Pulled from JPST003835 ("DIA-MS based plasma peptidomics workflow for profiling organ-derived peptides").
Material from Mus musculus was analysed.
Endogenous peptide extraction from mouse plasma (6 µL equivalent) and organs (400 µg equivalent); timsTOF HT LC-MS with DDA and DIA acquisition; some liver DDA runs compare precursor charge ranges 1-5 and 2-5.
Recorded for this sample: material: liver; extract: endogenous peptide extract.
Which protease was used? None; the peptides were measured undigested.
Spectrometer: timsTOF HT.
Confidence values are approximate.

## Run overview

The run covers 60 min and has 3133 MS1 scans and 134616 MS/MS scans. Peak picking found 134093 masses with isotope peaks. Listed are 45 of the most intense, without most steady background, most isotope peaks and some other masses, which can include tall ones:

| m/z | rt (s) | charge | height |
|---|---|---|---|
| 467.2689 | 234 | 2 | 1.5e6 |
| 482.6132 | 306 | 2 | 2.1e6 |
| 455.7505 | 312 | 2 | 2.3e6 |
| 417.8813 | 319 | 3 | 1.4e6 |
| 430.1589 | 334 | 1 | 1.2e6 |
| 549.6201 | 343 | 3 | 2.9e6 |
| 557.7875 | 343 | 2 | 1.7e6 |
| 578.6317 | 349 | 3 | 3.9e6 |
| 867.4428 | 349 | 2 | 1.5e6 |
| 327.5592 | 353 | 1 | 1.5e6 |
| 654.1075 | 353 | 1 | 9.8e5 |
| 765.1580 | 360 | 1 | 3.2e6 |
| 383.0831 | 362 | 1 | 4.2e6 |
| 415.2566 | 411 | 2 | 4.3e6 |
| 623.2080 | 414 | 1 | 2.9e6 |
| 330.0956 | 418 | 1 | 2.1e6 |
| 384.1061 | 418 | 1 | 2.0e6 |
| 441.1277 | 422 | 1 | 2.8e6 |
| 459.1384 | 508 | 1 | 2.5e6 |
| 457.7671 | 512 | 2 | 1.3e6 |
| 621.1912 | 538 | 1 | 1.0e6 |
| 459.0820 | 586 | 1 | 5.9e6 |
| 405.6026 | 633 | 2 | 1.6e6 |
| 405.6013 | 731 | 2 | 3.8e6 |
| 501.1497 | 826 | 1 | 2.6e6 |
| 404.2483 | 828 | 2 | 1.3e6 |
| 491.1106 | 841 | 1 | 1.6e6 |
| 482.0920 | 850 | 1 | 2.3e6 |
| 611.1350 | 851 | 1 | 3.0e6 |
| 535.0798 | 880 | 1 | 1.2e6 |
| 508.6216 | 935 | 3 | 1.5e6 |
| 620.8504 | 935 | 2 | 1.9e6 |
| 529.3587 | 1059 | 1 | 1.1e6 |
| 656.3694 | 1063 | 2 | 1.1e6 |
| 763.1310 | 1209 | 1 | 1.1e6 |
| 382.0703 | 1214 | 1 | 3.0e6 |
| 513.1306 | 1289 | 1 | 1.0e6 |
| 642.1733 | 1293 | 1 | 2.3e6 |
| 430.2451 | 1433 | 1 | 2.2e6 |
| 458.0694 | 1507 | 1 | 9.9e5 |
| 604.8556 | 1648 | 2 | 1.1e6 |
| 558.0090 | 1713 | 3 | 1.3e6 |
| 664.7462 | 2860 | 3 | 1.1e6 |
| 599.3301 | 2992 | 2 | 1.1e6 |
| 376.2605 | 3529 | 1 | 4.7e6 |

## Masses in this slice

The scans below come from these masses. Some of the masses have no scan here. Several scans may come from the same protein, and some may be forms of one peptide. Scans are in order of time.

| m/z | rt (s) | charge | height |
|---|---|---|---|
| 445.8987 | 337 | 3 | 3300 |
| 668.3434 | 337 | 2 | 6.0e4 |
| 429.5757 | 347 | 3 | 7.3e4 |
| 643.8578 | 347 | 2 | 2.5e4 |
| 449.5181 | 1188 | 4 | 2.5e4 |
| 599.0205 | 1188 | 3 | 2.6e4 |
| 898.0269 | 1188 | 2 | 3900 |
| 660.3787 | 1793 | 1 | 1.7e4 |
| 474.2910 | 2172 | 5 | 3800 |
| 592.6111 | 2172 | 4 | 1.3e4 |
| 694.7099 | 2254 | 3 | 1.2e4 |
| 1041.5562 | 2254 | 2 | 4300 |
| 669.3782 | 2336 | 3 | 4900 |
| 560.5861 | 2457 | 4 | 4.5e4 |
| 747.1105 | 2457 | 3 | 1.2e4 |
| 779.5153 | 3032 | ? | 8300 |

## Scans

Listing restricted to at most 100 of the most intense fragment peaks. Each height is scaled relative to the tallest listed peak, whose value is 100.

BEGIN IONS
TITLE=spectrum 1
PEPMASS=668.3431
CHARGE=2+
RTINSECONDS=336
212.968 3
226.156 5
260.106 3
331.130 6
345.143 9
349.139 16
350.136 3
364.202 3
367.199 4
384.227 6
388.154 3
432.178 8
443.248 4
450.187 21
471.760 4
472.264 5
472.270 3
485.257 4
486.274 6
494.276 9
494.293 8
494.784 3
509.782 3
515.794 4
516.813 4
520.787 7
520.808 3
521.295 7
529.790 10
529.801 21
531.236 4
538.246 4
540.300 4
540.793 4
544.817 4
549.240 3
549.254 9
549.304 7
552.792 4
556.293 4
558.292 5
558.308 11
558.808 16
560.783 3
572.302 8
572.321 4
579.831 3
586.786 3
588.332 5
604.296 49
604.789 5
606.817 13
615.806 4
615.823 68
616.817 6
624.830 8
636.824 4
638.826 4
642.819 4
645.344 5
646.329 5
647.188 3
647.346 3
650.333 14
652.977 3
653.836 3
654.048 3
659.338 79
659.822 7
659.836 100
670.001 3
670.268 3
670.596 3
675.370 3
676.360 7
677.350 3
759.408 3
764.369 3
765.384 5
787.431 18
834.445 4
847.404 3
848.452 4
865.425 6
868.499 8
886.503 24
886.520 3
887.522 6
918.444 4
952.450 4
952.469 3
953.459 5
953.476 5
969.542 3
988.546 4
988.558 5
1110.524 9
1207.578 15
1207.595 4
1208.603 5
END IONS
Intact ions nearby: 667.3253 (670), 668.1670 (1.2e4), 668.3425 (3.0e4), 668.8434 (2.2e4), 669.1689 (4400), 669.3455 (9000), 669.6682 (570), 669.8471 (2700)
Peaks accounted for:
| m/z | ion |
|---|---|
| 349.139 | y4+ |
| 450.187 | y5+ +T |
| 549.254 | y6+ +V |
| 677.350 | y7+ +K |
| 764.369 | y8+ +S |
| 865.425 | y9+ +T |
| 952.450 | y10+ +S |
| 1110.524 | y12+ +SA |
| 1207.578 | y13+ +P |
| 604.296 | y13++ |
| 226.156 | b2+ +KP |
| 384.227 | b4+ +SA |
| 572.302 | b6+ +ST |
| 659.338 | b7+ +S |
| 787.431 | b8+ +K |
| 886.503 | b9+ +V |
| 494.276 | b10++ +T |
| 529.801 | b11++ +A |
| 558.308 | b12++ +G |
| 615.823 | b13++ +D |
| 331.130 | y4-H2O+ |
| 432.178 | y5-H2O+ |
| 531.236 | y6-H2O+ |
| 847.404 | y9-H2O+ |
| 367.199 | b4-NH3+ |
| 868.499 | b9-H2O+ |
| 969.542 | b10-H2O+ |
| 520.787 | b11-H2O++ |
| 549.304 | b12-H2O++ |
| 606.817 | b13-H2O++ |
| 659.822 | precursor-NH3++ |
| 345.143 | internal TAGD |
| 953.459 | y10+ iso1 |
Sequence: KPSASTSKVTAGDS
Estimated confidence: 99%

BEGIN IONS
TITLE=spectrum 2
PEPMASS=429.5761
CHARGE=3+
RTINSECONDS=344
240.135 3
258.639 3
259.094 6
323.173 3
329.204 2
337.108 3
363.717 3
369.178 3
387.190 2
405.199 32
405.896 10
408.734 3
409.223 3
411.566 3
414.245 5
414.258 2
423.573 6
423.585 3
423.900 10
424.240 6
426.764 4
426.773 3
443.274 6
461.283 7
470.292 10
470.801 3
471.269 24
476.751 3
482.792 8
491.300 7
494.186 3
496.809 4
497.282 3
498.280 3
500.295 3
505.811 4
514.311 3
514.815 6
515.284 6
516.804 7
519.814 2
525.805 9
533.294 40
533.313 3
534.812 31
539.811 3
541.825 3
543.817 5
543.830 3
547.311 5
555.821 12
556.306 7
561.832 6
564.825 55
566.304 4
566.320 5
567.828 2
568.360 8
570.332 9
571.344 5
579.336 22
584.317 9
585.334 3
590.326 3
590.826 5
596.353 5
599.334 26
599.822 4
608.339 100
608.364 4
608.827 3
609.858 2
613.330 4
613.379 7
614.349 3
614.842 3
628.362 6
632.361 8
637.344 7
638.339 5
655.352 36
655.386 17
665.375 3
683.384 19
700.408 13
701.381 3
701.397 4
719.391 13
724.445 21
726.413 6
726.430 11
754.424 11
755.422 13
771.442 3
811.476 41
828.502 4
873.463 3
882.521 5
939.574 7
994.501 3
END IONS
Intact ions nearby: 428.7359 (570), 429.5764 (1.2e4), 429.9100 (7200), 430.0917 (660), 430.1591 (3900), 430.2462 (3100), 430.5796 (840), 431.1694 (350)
Peaks accounted for:
| m/z | ion |
|---|---|
| 405.199 | y3+ +KEE |
| 533.294 | y4+ +K |
| 632.361 | y5+ +V |
| 719.391 | y6+ +S |
| 408.734 | y7++ +P |
| 873.463 | y8+ +G |
| 515.284 | y9++ +R |
| 564.825 | y10++ +V |
| 608.339 | y11++ +S |
| 405.896 | y11+++ |
| 414.245 | b4+ |
| 471.269 | b5+ +G |
| 655.352 | b7+ +PS |
| 754.424 | b8+ +V |
| 882.521 | b9+ +K |
| 505.811 | b10++ +K |
| 570.332 | b11++ +E |
| 259.094 | y2-H2O+ |
| 387.190 | y3-H2O+ |
| 258.639 | y4-NH3++ |
| 614.349 | y5-H2O+ |
| 701.381 | y6-H2O+ |
| 555.821 | y10-H2O++ |
| 556.306 | y10-NH3++ |
| 599.334 | y11-H2O++ |
| 599.822 | y11-NH3++ |
| 240.135 | b3-H2O+ |
| 637.344 | b7-H2O+ |
| 496.809 | b10-H2O++ |
| 443.274 | a5+ |
| 726.430 | a8+ |
| 423.573 | precursor-H2O+++ |
| 423.900 | precursor-NH3+++ |
Sequence: ASVRGPSVKKEE
Estimated confidence: 99%

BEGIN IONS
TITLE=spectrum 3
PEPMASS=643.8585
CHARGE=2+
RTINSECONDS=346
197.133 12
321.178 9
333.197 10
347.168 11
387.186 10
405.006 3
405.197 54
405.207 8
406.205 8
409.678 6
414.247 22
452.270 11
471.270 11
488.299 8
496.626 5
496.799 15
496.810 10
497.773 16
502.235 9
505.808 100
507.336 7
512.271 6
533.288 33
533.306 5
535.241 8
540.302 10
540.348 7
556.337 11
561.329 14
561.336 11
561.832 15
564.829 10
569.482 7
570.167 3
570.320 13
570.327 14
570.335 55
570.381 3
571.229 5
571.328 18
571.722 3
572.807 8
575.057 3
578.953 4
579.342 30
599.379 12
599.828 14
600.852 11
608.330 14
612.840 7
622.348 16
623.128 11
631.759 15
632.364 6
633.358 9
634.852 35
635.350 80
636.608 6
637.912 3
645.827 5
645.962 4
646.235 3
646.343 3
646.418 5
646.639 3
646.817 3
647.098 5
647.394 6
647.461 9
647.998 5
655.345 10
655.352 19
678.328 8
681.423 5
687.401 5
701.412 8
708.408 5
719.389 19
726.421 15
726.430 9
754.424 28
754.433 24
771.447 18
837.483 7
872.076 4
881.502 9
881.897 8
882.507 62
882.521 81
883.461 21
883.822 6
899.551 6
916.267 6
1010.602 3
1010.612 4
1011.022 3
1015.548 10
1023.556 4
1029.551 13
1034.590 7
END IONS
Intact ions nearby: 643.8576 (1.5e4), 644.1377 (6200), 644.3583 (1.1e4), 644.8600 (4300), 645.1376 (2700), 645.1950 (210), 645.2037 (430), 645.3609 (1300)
The same neutral mass as scan 2, in a different charge state and at about the same time. The peaks in common include scan 2's b10++, b11++, y3+, y4+, y5+, y6+, y10++ and y11++.
Peaks accounted for:
| m/z | ion |
|---|---|
| 405.197 | y3+ +KEE |
| 533.288 | y4+ +K |
| 632.364 | y5+ +V |
| 719.389 | y6+ +S |
| 1029.551 | y9+ +RGP |
| 564.829 | y10++ +V |
| 608.330 | y11++ +S |
| 414.247 | b4+ |
| 471.270 | b5+ +G |
| 655.352 | b7+ +PS |
| 754.424 | b8+ +V |
| 882.521 | b9+ +K |
| 1010.612 | b10+ +K |
| 505.808 | b10++ |
| 570.327 | b11++ +E |
| 387.186 | y3-H2O+ |
| 599.828 | y11-NH3++ |
| 496.799 | b10-H2O++ |
| 561.329 | b11-H2O++ |
| 726.430 | a8+ |
| 634.852 | precursor-H2O++ |
| 635.350 | precursor-NH3++ |
| 540.348 | internal PSVKK |
| 561.832 | b11-H2O++ iso1 |
Sequence: ASVRGPSVKKEE
Estimated confidence: 99%

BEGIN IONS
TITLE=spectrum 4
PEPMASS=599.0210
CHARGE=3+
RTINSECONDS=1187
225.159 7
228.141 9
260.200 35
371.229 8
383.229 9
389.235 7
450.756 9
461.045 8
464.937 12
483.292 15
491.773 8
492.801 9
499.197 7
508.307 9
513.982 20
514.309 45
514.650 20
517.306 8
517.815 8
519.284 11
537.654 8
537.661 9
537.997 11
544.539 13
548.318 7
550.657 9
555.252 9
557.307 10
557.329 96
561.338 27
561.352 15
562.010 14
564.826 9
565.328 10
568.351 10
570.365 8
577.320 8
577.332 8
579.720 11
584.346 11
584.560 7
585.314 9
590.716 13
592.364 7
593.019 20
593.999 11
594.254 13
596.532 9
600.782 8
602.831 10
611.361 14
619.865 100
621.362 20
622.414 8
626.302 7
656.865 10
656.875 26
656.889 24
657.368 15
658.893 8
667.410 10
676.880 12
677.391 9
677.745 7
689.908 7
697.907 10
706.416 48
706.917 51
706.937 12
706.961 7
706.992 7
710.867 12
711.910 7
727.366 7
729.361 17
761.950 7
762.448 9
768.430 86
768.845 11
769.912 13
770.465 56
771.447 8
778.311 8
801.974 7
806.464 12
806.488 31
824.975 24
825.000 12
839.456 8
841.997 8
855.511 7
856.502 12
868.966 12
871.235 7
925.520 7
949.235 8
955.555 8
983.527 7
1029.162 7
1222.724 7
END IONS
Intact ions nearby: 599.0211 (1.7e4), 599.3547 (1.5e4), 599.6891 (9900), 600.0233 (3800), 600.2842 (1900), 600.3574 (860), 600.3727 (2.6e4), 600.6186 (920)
Peaks accounted for:
| m/z | ion |
|---|---|
| 260.200 | y2+ +LK |
| 389.235 | y3+ +E |
| 557.329 | y5+ +PA |
| 564.826 | y10++ |
| 621.362 | y11++ +L |
| 656.889 | y12++ +A |
| 706.416 | y13++ +V |
| 770.465 | y14++ +K |
| 513.982 | y14+++ |
| 537.661 | y15+++ +A |
| 561.338 | y16+++ +A |
| 483.292 | b5+ |
| 667.410 | b7+ +AL |
| 619.865 | b12++ |
| 768.430 | b15++ +PAE |
| 824.975 | b16++ +L |
| 371.229 | y3-H2O+ |
| 697.907 | y13-NH3++ |
| 761.950 | y14-NH3++ |
| 611.361 | b12-NH3++ |
| 593.019 | precursor-H2O+++ |
| 537.997 | y15+++ iso1 |
| 565.328 | y10++ iso1 |
| 706.917 | y13++ iso1 |
| 762.448 | y14-NH3++ iso1 |
Sequence: [Acetyl]-AAAKVALTKRADPAELK
Estimated confidence: 99%

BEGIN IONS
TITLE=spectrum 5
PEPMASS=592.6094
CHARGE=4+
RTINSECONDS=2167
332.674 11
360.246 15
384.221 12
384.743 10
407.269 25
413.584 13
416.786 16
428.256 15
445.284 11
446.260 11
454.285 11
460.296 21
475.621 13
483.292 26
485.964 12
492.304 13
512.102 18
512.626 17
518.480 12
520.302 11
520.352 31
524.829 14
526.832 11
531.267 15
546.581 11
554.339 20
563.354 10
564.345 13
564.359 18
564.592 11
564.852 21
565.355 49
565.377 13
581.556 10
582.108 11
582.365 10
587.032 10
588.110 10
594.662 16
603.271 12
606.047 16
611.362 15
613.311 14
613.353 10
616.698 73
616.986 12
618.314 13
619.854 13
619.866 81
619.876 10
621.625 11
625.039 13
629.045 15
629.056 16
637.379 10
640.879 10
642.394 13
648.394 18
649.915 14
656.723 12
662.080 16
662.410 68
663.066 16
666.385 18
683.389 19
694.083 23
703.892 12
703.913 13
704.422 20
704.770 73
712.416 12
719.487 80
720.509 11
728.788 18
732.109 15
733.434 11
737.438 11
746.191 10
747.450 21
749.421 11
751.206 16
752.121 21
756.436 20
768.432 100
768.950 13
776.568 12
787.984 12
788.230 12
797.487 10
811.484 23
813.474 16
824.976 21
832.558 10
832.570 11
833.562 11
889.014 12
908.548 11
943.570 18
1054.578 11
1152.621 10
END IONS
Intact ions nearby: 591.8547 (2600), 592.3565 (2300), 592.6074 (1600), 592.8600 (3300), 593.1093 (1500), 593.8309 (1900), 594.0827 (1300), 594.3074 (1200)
Compared with scan 4, the neutral mass is about 572.37 Da heavier. The peaks in common include that scan's b5+, b12++, b15++ and b16++. Moved by the same mass, divided by the ion's charge: scan 4's y2+ to 832.570 (y7+ here), y14+++ to 704.770 (y19+++ here), y16+++ to 752.121 (y21+++ here).
Peaks accounted for:
| m/z | ion |
|---|---|
| 407.269 | y3+ +FLK |
| 520.352 | y4+ +I |
| 719.487 | y6+ +KA |
| 360.246 | y6++ |
| 832.570 | y7+ +L |
| 416.786 | y7++ |
| 565.355 | y10++ +PAE |
| 629.045 | y17+++ |
| 662.080 | y18+++ +V |
| 704.770 | y19+++ +K |
| 752.121 | y21+++ +AA |
| 564.345 | y21++++ |
| 384.221 | b4+ |
| 483.292 | b5+ +V |
| 554.339 | b6+ +A |
| 526.832 | b10++ |
| 619.866 | b12++ +AD |
| 413.584 | b12+++ |
| 703.913 | b14++ +PA |
| 768.432 | b15++ +E |
| 512.626 | b15+++ |
| 824.976 | b16++ +L |
| 889.014 | b17++ +K |
| 616.698 | b18+++ +A |
| 611.362 | b12-NH3++ |
| 588.110 | precursor-H2O++++ |
| 445.284 | internal AIFL |
| 460.296 | internal KAIF |
| 564.592 | y21++++ iso1 |
Sequence: [Acetyl]-AAAKVALTKRADPAELKAIFLK
Estimated confidence: 99%

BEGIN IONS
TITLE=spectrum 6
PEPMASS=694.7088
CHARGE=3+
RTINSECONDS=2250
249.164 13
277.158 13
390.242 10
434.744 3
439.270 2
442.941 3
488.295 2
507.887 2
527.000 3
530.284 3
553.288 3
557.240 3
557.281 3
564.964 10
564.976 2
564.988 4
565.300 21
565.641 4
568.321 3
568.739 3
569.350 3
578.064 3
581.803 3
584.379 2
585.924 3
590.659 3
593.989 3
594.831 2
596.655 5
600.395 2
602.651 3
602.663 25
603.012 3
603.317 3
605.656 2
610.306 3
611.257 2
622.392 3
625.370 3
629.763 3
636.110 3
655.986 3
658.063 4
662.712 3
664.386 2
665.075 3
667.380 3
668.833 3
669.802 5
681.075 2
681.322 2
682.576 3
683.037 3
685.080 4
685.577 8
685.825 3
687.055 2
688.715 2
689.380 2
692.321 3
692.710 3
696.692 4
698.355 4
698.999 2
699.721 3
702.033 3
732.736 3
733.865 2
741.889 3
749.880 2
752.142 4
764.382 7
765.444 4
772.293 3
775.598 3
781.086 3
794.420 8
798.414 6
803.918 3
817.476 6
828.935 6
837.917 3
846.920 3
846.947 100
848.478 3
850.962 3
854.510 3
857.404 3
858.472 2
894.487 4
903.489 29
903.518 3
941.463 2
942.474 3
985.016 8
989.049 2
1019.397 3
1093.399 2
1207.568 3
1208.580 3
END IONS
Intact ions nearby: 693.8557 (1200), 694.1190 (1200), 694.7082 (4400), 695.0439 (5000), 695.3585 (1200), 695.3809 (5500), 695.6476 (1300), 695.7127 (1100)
Against scan 1, this peptide measures about 746.43 Da heavier. Shared peaks include that scan's y8+ and y13+. Shifted by that mass, divided by the ion's charge: scan 1's b13++ to 989.049 (b19++ here).
Peaks accounted for:
| m/z | ion |
|---|---|
| 764.382 | y8+ |
| 1207.568 | y13+ |
| 741.889 | y15++ +FK |
| 798.414 | y16++ +L |
| 846.947 | y17++ +P |
| 564.964 | y17+++ |
| 903.489 | y18++ +L |
| 602.663 | y18+++ |
| 985.016 | y19++ +Y |
| 277.158 | b2+ +LY |
| 390.242 | b3+ +L |
| 989.049 | b19++ |
| 894.487 | b17-NH3++ |
| 249.164 | a2+ |
| 688.715 | precursor-H2O+++ |
| 1208.580 | y13+ iso1 |
Sequence: LYLPLFKPSASTSKVTAGDS
Estimated confidence: 90%

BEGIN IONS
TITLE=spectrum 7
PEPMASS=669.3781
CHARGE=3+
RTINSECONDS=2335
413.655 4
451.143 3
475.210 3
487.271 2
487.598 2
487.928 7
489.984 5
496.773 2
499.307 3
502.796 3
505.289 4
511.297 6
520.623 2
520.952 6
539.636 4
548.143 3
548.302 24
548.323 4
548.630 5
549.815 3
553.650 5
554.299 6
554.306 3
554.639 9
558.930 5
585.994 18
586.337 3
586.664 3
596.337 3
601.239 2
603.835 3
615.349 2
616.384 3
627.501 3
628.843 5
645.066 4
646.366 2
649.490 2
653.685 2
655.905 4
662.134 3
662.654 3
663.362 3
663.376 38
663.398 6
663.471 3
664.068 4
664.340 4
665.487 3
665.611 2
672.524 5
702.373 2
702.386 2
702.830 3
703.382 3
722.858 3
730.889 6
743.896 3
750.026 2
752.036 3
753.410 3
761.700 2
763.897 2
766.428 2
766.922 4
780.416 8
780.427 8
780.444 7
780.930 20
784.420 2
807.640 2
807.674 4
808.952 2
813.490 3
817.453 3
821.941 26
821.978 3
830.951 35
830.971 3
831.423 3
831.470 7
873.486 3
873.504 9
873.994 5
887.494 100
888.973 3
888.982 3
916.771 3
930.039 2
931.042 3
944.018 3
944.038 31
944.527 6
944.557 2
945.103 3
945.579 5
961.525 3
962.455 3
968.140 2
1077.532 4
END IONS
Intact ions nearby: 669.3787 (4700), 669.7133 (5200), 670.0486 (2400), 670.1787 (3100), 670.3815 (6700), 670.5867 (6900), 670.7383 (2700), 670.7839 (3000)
Peaks accounted for:
| m/z | ion |
|---|---|
| 944.557 | b9+ |
| 628.843 | b12++ +SPQ |
| 702.386 | b13++ +F |
| 730.889 | b14++ +G |
| 780.427 | b15++ +V |
| 830.951 | b16++ +T |
| 887.494 | b17++ +L |
| 944.038 | b18++ +L |
| 821.941 | b16-H2O++ |
| 663.376 | precursor-H2O+++ |
Sequence: GVAARVFRSSPQFGVTLLT
Estimated confidence: 90%

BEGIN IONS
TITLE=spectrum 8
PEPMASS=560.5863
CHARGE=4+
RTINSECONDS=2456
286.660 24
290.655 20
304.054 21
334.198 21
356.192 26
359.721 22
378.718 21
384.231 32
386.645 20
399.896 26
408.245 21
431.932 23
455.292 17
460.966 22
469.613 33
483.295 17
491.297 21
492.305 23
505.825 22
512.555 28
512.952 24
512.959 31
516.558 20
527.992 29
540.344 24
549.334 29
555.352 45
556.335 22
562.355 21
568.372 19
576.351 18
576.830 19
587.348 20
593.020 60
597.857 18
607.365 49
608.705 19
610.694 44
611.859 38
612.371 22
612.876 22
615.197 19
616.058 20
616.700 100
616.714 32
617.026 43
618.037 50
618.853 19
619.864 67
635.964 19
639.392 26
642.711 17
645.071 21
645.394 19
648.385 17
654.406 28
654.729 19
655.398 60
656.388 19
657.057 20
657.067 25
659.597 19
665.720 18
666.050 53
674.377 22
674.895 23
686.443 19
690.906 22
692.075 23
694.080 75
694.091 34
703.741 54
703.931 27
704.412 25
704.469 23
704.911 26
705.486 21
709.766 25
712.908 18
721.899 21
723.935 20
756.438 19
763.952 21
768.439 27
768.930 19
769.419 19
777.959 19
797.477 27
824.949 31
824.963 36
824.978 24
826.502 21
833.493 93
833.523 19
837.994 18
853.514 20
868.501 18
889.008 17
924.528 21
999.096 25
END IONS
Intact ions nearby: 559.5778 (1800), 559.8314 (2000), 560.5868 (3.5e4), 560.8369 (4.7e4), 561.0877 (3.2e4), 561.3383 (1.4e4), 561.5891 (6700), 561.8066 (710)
Relative to scan 5, this peptide measures about 128.09 Da lighter. The peaks in common include scan 5's b4+, b5+, b12++, b15++, b16++, b17++ and b18+++. Shifted by that mass: that scan's y7+ to 704.469 (y6+ here).
Peaks accounted for:
| m/z | ion |
|---|---|
| 704.469 | y6+ |
| 833.523 | y7+ +E |
| 491.297 | y13+++ |
| 384.231 | b4+ |
| 483.295 | b5+ +V |
| 562.355 | b11++ |
| 619.864 | b12++ +D |
| 469.613 | b14+++ +PA |
| 768.439 | b15++ +E |
| 824.978 | b16++ +L |
| 889.008 | b17++ +K |
| 593.020 | b17+++ |
| 924.528 | b18++ +A |
| 616.700 | b18+++ |
| 654.406 | b19+++ +I |
| 492.305 | y9-H2O++ |
| 777.959 | y14-H2O++ |
| 556.335 | precursor-NH3++++ |
Sequence: [Acetyl]-AAAKVALTKRADPAELKAIFL
Estimated confidence: 99%

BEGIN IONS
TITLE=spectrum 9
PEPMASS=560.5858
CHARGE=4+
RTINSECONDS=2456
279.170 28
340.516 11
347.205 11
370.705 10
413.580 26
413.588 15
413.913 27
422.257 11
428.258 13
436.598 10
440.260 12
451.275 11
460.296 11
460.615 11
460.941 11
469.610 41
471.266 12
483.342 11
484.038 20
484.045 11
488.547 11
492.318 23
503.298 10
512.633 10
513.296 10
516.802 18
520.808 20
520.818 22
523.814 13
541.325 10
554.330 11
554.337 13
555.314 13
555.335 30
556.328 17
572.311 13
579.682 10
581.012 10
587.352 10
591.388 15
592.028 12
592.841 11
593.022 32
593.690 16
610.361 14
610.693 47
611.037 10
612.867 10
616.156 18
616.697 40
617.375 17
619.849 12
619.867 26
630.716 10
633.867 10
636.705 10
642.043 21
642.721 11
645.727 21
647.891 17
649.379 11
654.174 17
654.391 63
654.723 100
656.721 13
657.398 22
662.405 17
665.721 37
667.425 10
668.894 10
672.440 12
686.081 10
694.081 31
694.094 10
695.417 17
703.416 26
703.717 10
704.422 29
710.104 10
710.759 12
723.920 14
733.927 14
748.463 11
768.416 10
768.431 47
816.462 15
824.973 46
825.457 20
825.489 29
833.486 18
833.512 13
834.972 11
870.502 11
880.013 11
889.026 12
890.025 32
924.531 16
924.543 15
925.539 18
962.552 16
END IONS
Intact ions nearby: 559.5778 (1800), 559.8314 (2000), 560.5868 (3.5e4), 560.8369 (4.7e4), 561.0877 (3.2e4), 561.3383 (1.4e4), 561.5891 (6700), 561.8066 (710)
The same precursor as scan 8 and at about the same time. Recurring here: scan 8's b15++, b16++, b17++, b17+++, b18++, b18+++, b19+++ and y7+.
Peaks accounted for:
| m/z | ion |
|---|---|
| 279.170 | y2+ +FL |
| 591.388 | y5+ +KAI |
| 833.512 | y7+ +EL |
| 554.330 | b6+ |
| 667.425 | b7+ +L |
| 619.867 | b12++ |
| 413.580 | b12+++ |
| 469.610 | b14+++ +PA |
| 768.431 | b15++ +E |
| 512.633 | b15+++ |
| 824.973 | b16++ +L |
| 889.026 | b17++ +K |
| 593.022 | b17+++ |
| 924.543 | b18++ +A |
| 616.697 | b18+++ |
| 654.391 | b19+++ +I |
| 703.416 | b20+++ +F |
| 870.502 | y16-NH3++ |
| 816.462 | b16-NH3++ |
| 880.013 | b17-H2O++ |
| 556.328 | precursor-NH3++++ |
| 460.296 | internal KAIF |
| 471.266 | internal KRAD |
| 610.361 | internal PAELKA |
| 413.913 | b12+++ iso1 |
| 654.723 | b19+++ iso1 |
Sequence: [Acetyl]-AAAKVALTKRADPAELKAIFL
Estimated confidence: 99%

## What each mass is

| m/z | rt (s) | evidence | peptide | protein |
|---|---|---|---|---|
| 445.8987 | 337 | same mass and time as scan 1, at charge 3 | KPSASTSKVTAGDS | Slc25a13 |
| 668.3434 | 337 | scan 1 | KPSASTSKVTAGDS | Slc25a13 |
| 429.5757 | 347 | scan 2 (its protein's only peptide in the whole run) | ASVRGPSVKKEE | Bcap31 (rests on one peptide) |
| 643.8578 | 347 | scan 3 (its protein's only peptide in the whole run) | ASVRGPSVKKEE | Bcap31 (rests on one peptide) |
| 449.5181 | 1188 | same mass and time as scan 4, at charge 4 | [Acetyl]-AAAKVALTKRADPAELK | Slc25a13 |
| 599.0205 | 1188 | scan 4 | [Acetyl]-AAAKVALTKRADPAELK | Slc25a13 |
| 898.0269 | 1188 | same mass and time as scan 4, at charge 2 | [Acetyl]-AAAKVALTKRADPAELK | Slc25a13 |
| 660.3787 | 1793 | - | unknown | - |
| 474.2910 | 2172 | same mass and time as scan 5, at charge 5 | [Acetyl]-AAAKVALTKRADPAELKAIFLK | Slc25a13 |
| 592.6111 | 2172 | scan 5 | [Acetyl]-AAAKVALTKRADPAELKAIFLK | Slc25a13 |
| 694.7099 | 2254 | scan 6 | LYLPLFKPSASTSKVTAGDS | Slc25a13 |
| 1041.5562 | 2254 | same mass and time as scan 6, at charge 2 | LYLPLFKPSASTSKVTAGDS | Slc25a13 |
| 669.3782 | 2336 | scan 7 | GVAARVFRSSPQFGVTLLT | Slc25a13 |
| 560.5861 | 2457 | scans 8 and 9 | [Acetyl]-AAAKVALTKRADPAELKAIFL | Slc25a13 |
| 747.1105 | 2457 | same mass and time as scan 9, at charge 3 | [Acetyl]-AAAKVALTKRADPAELKAIFL | Slc25a13 |
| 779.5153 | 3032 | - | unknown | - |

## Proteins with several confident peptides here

- Scans 1, 4, 5, 6, 7, 8 and 9: 6 peptides of Electrogenic aspartate/glutamate antiporter SLC25A13, mitochondrial (Slc25a13, Q9QXX4). These scans cover residues 2-23, 582-600 and 657-676 of its 676 residues.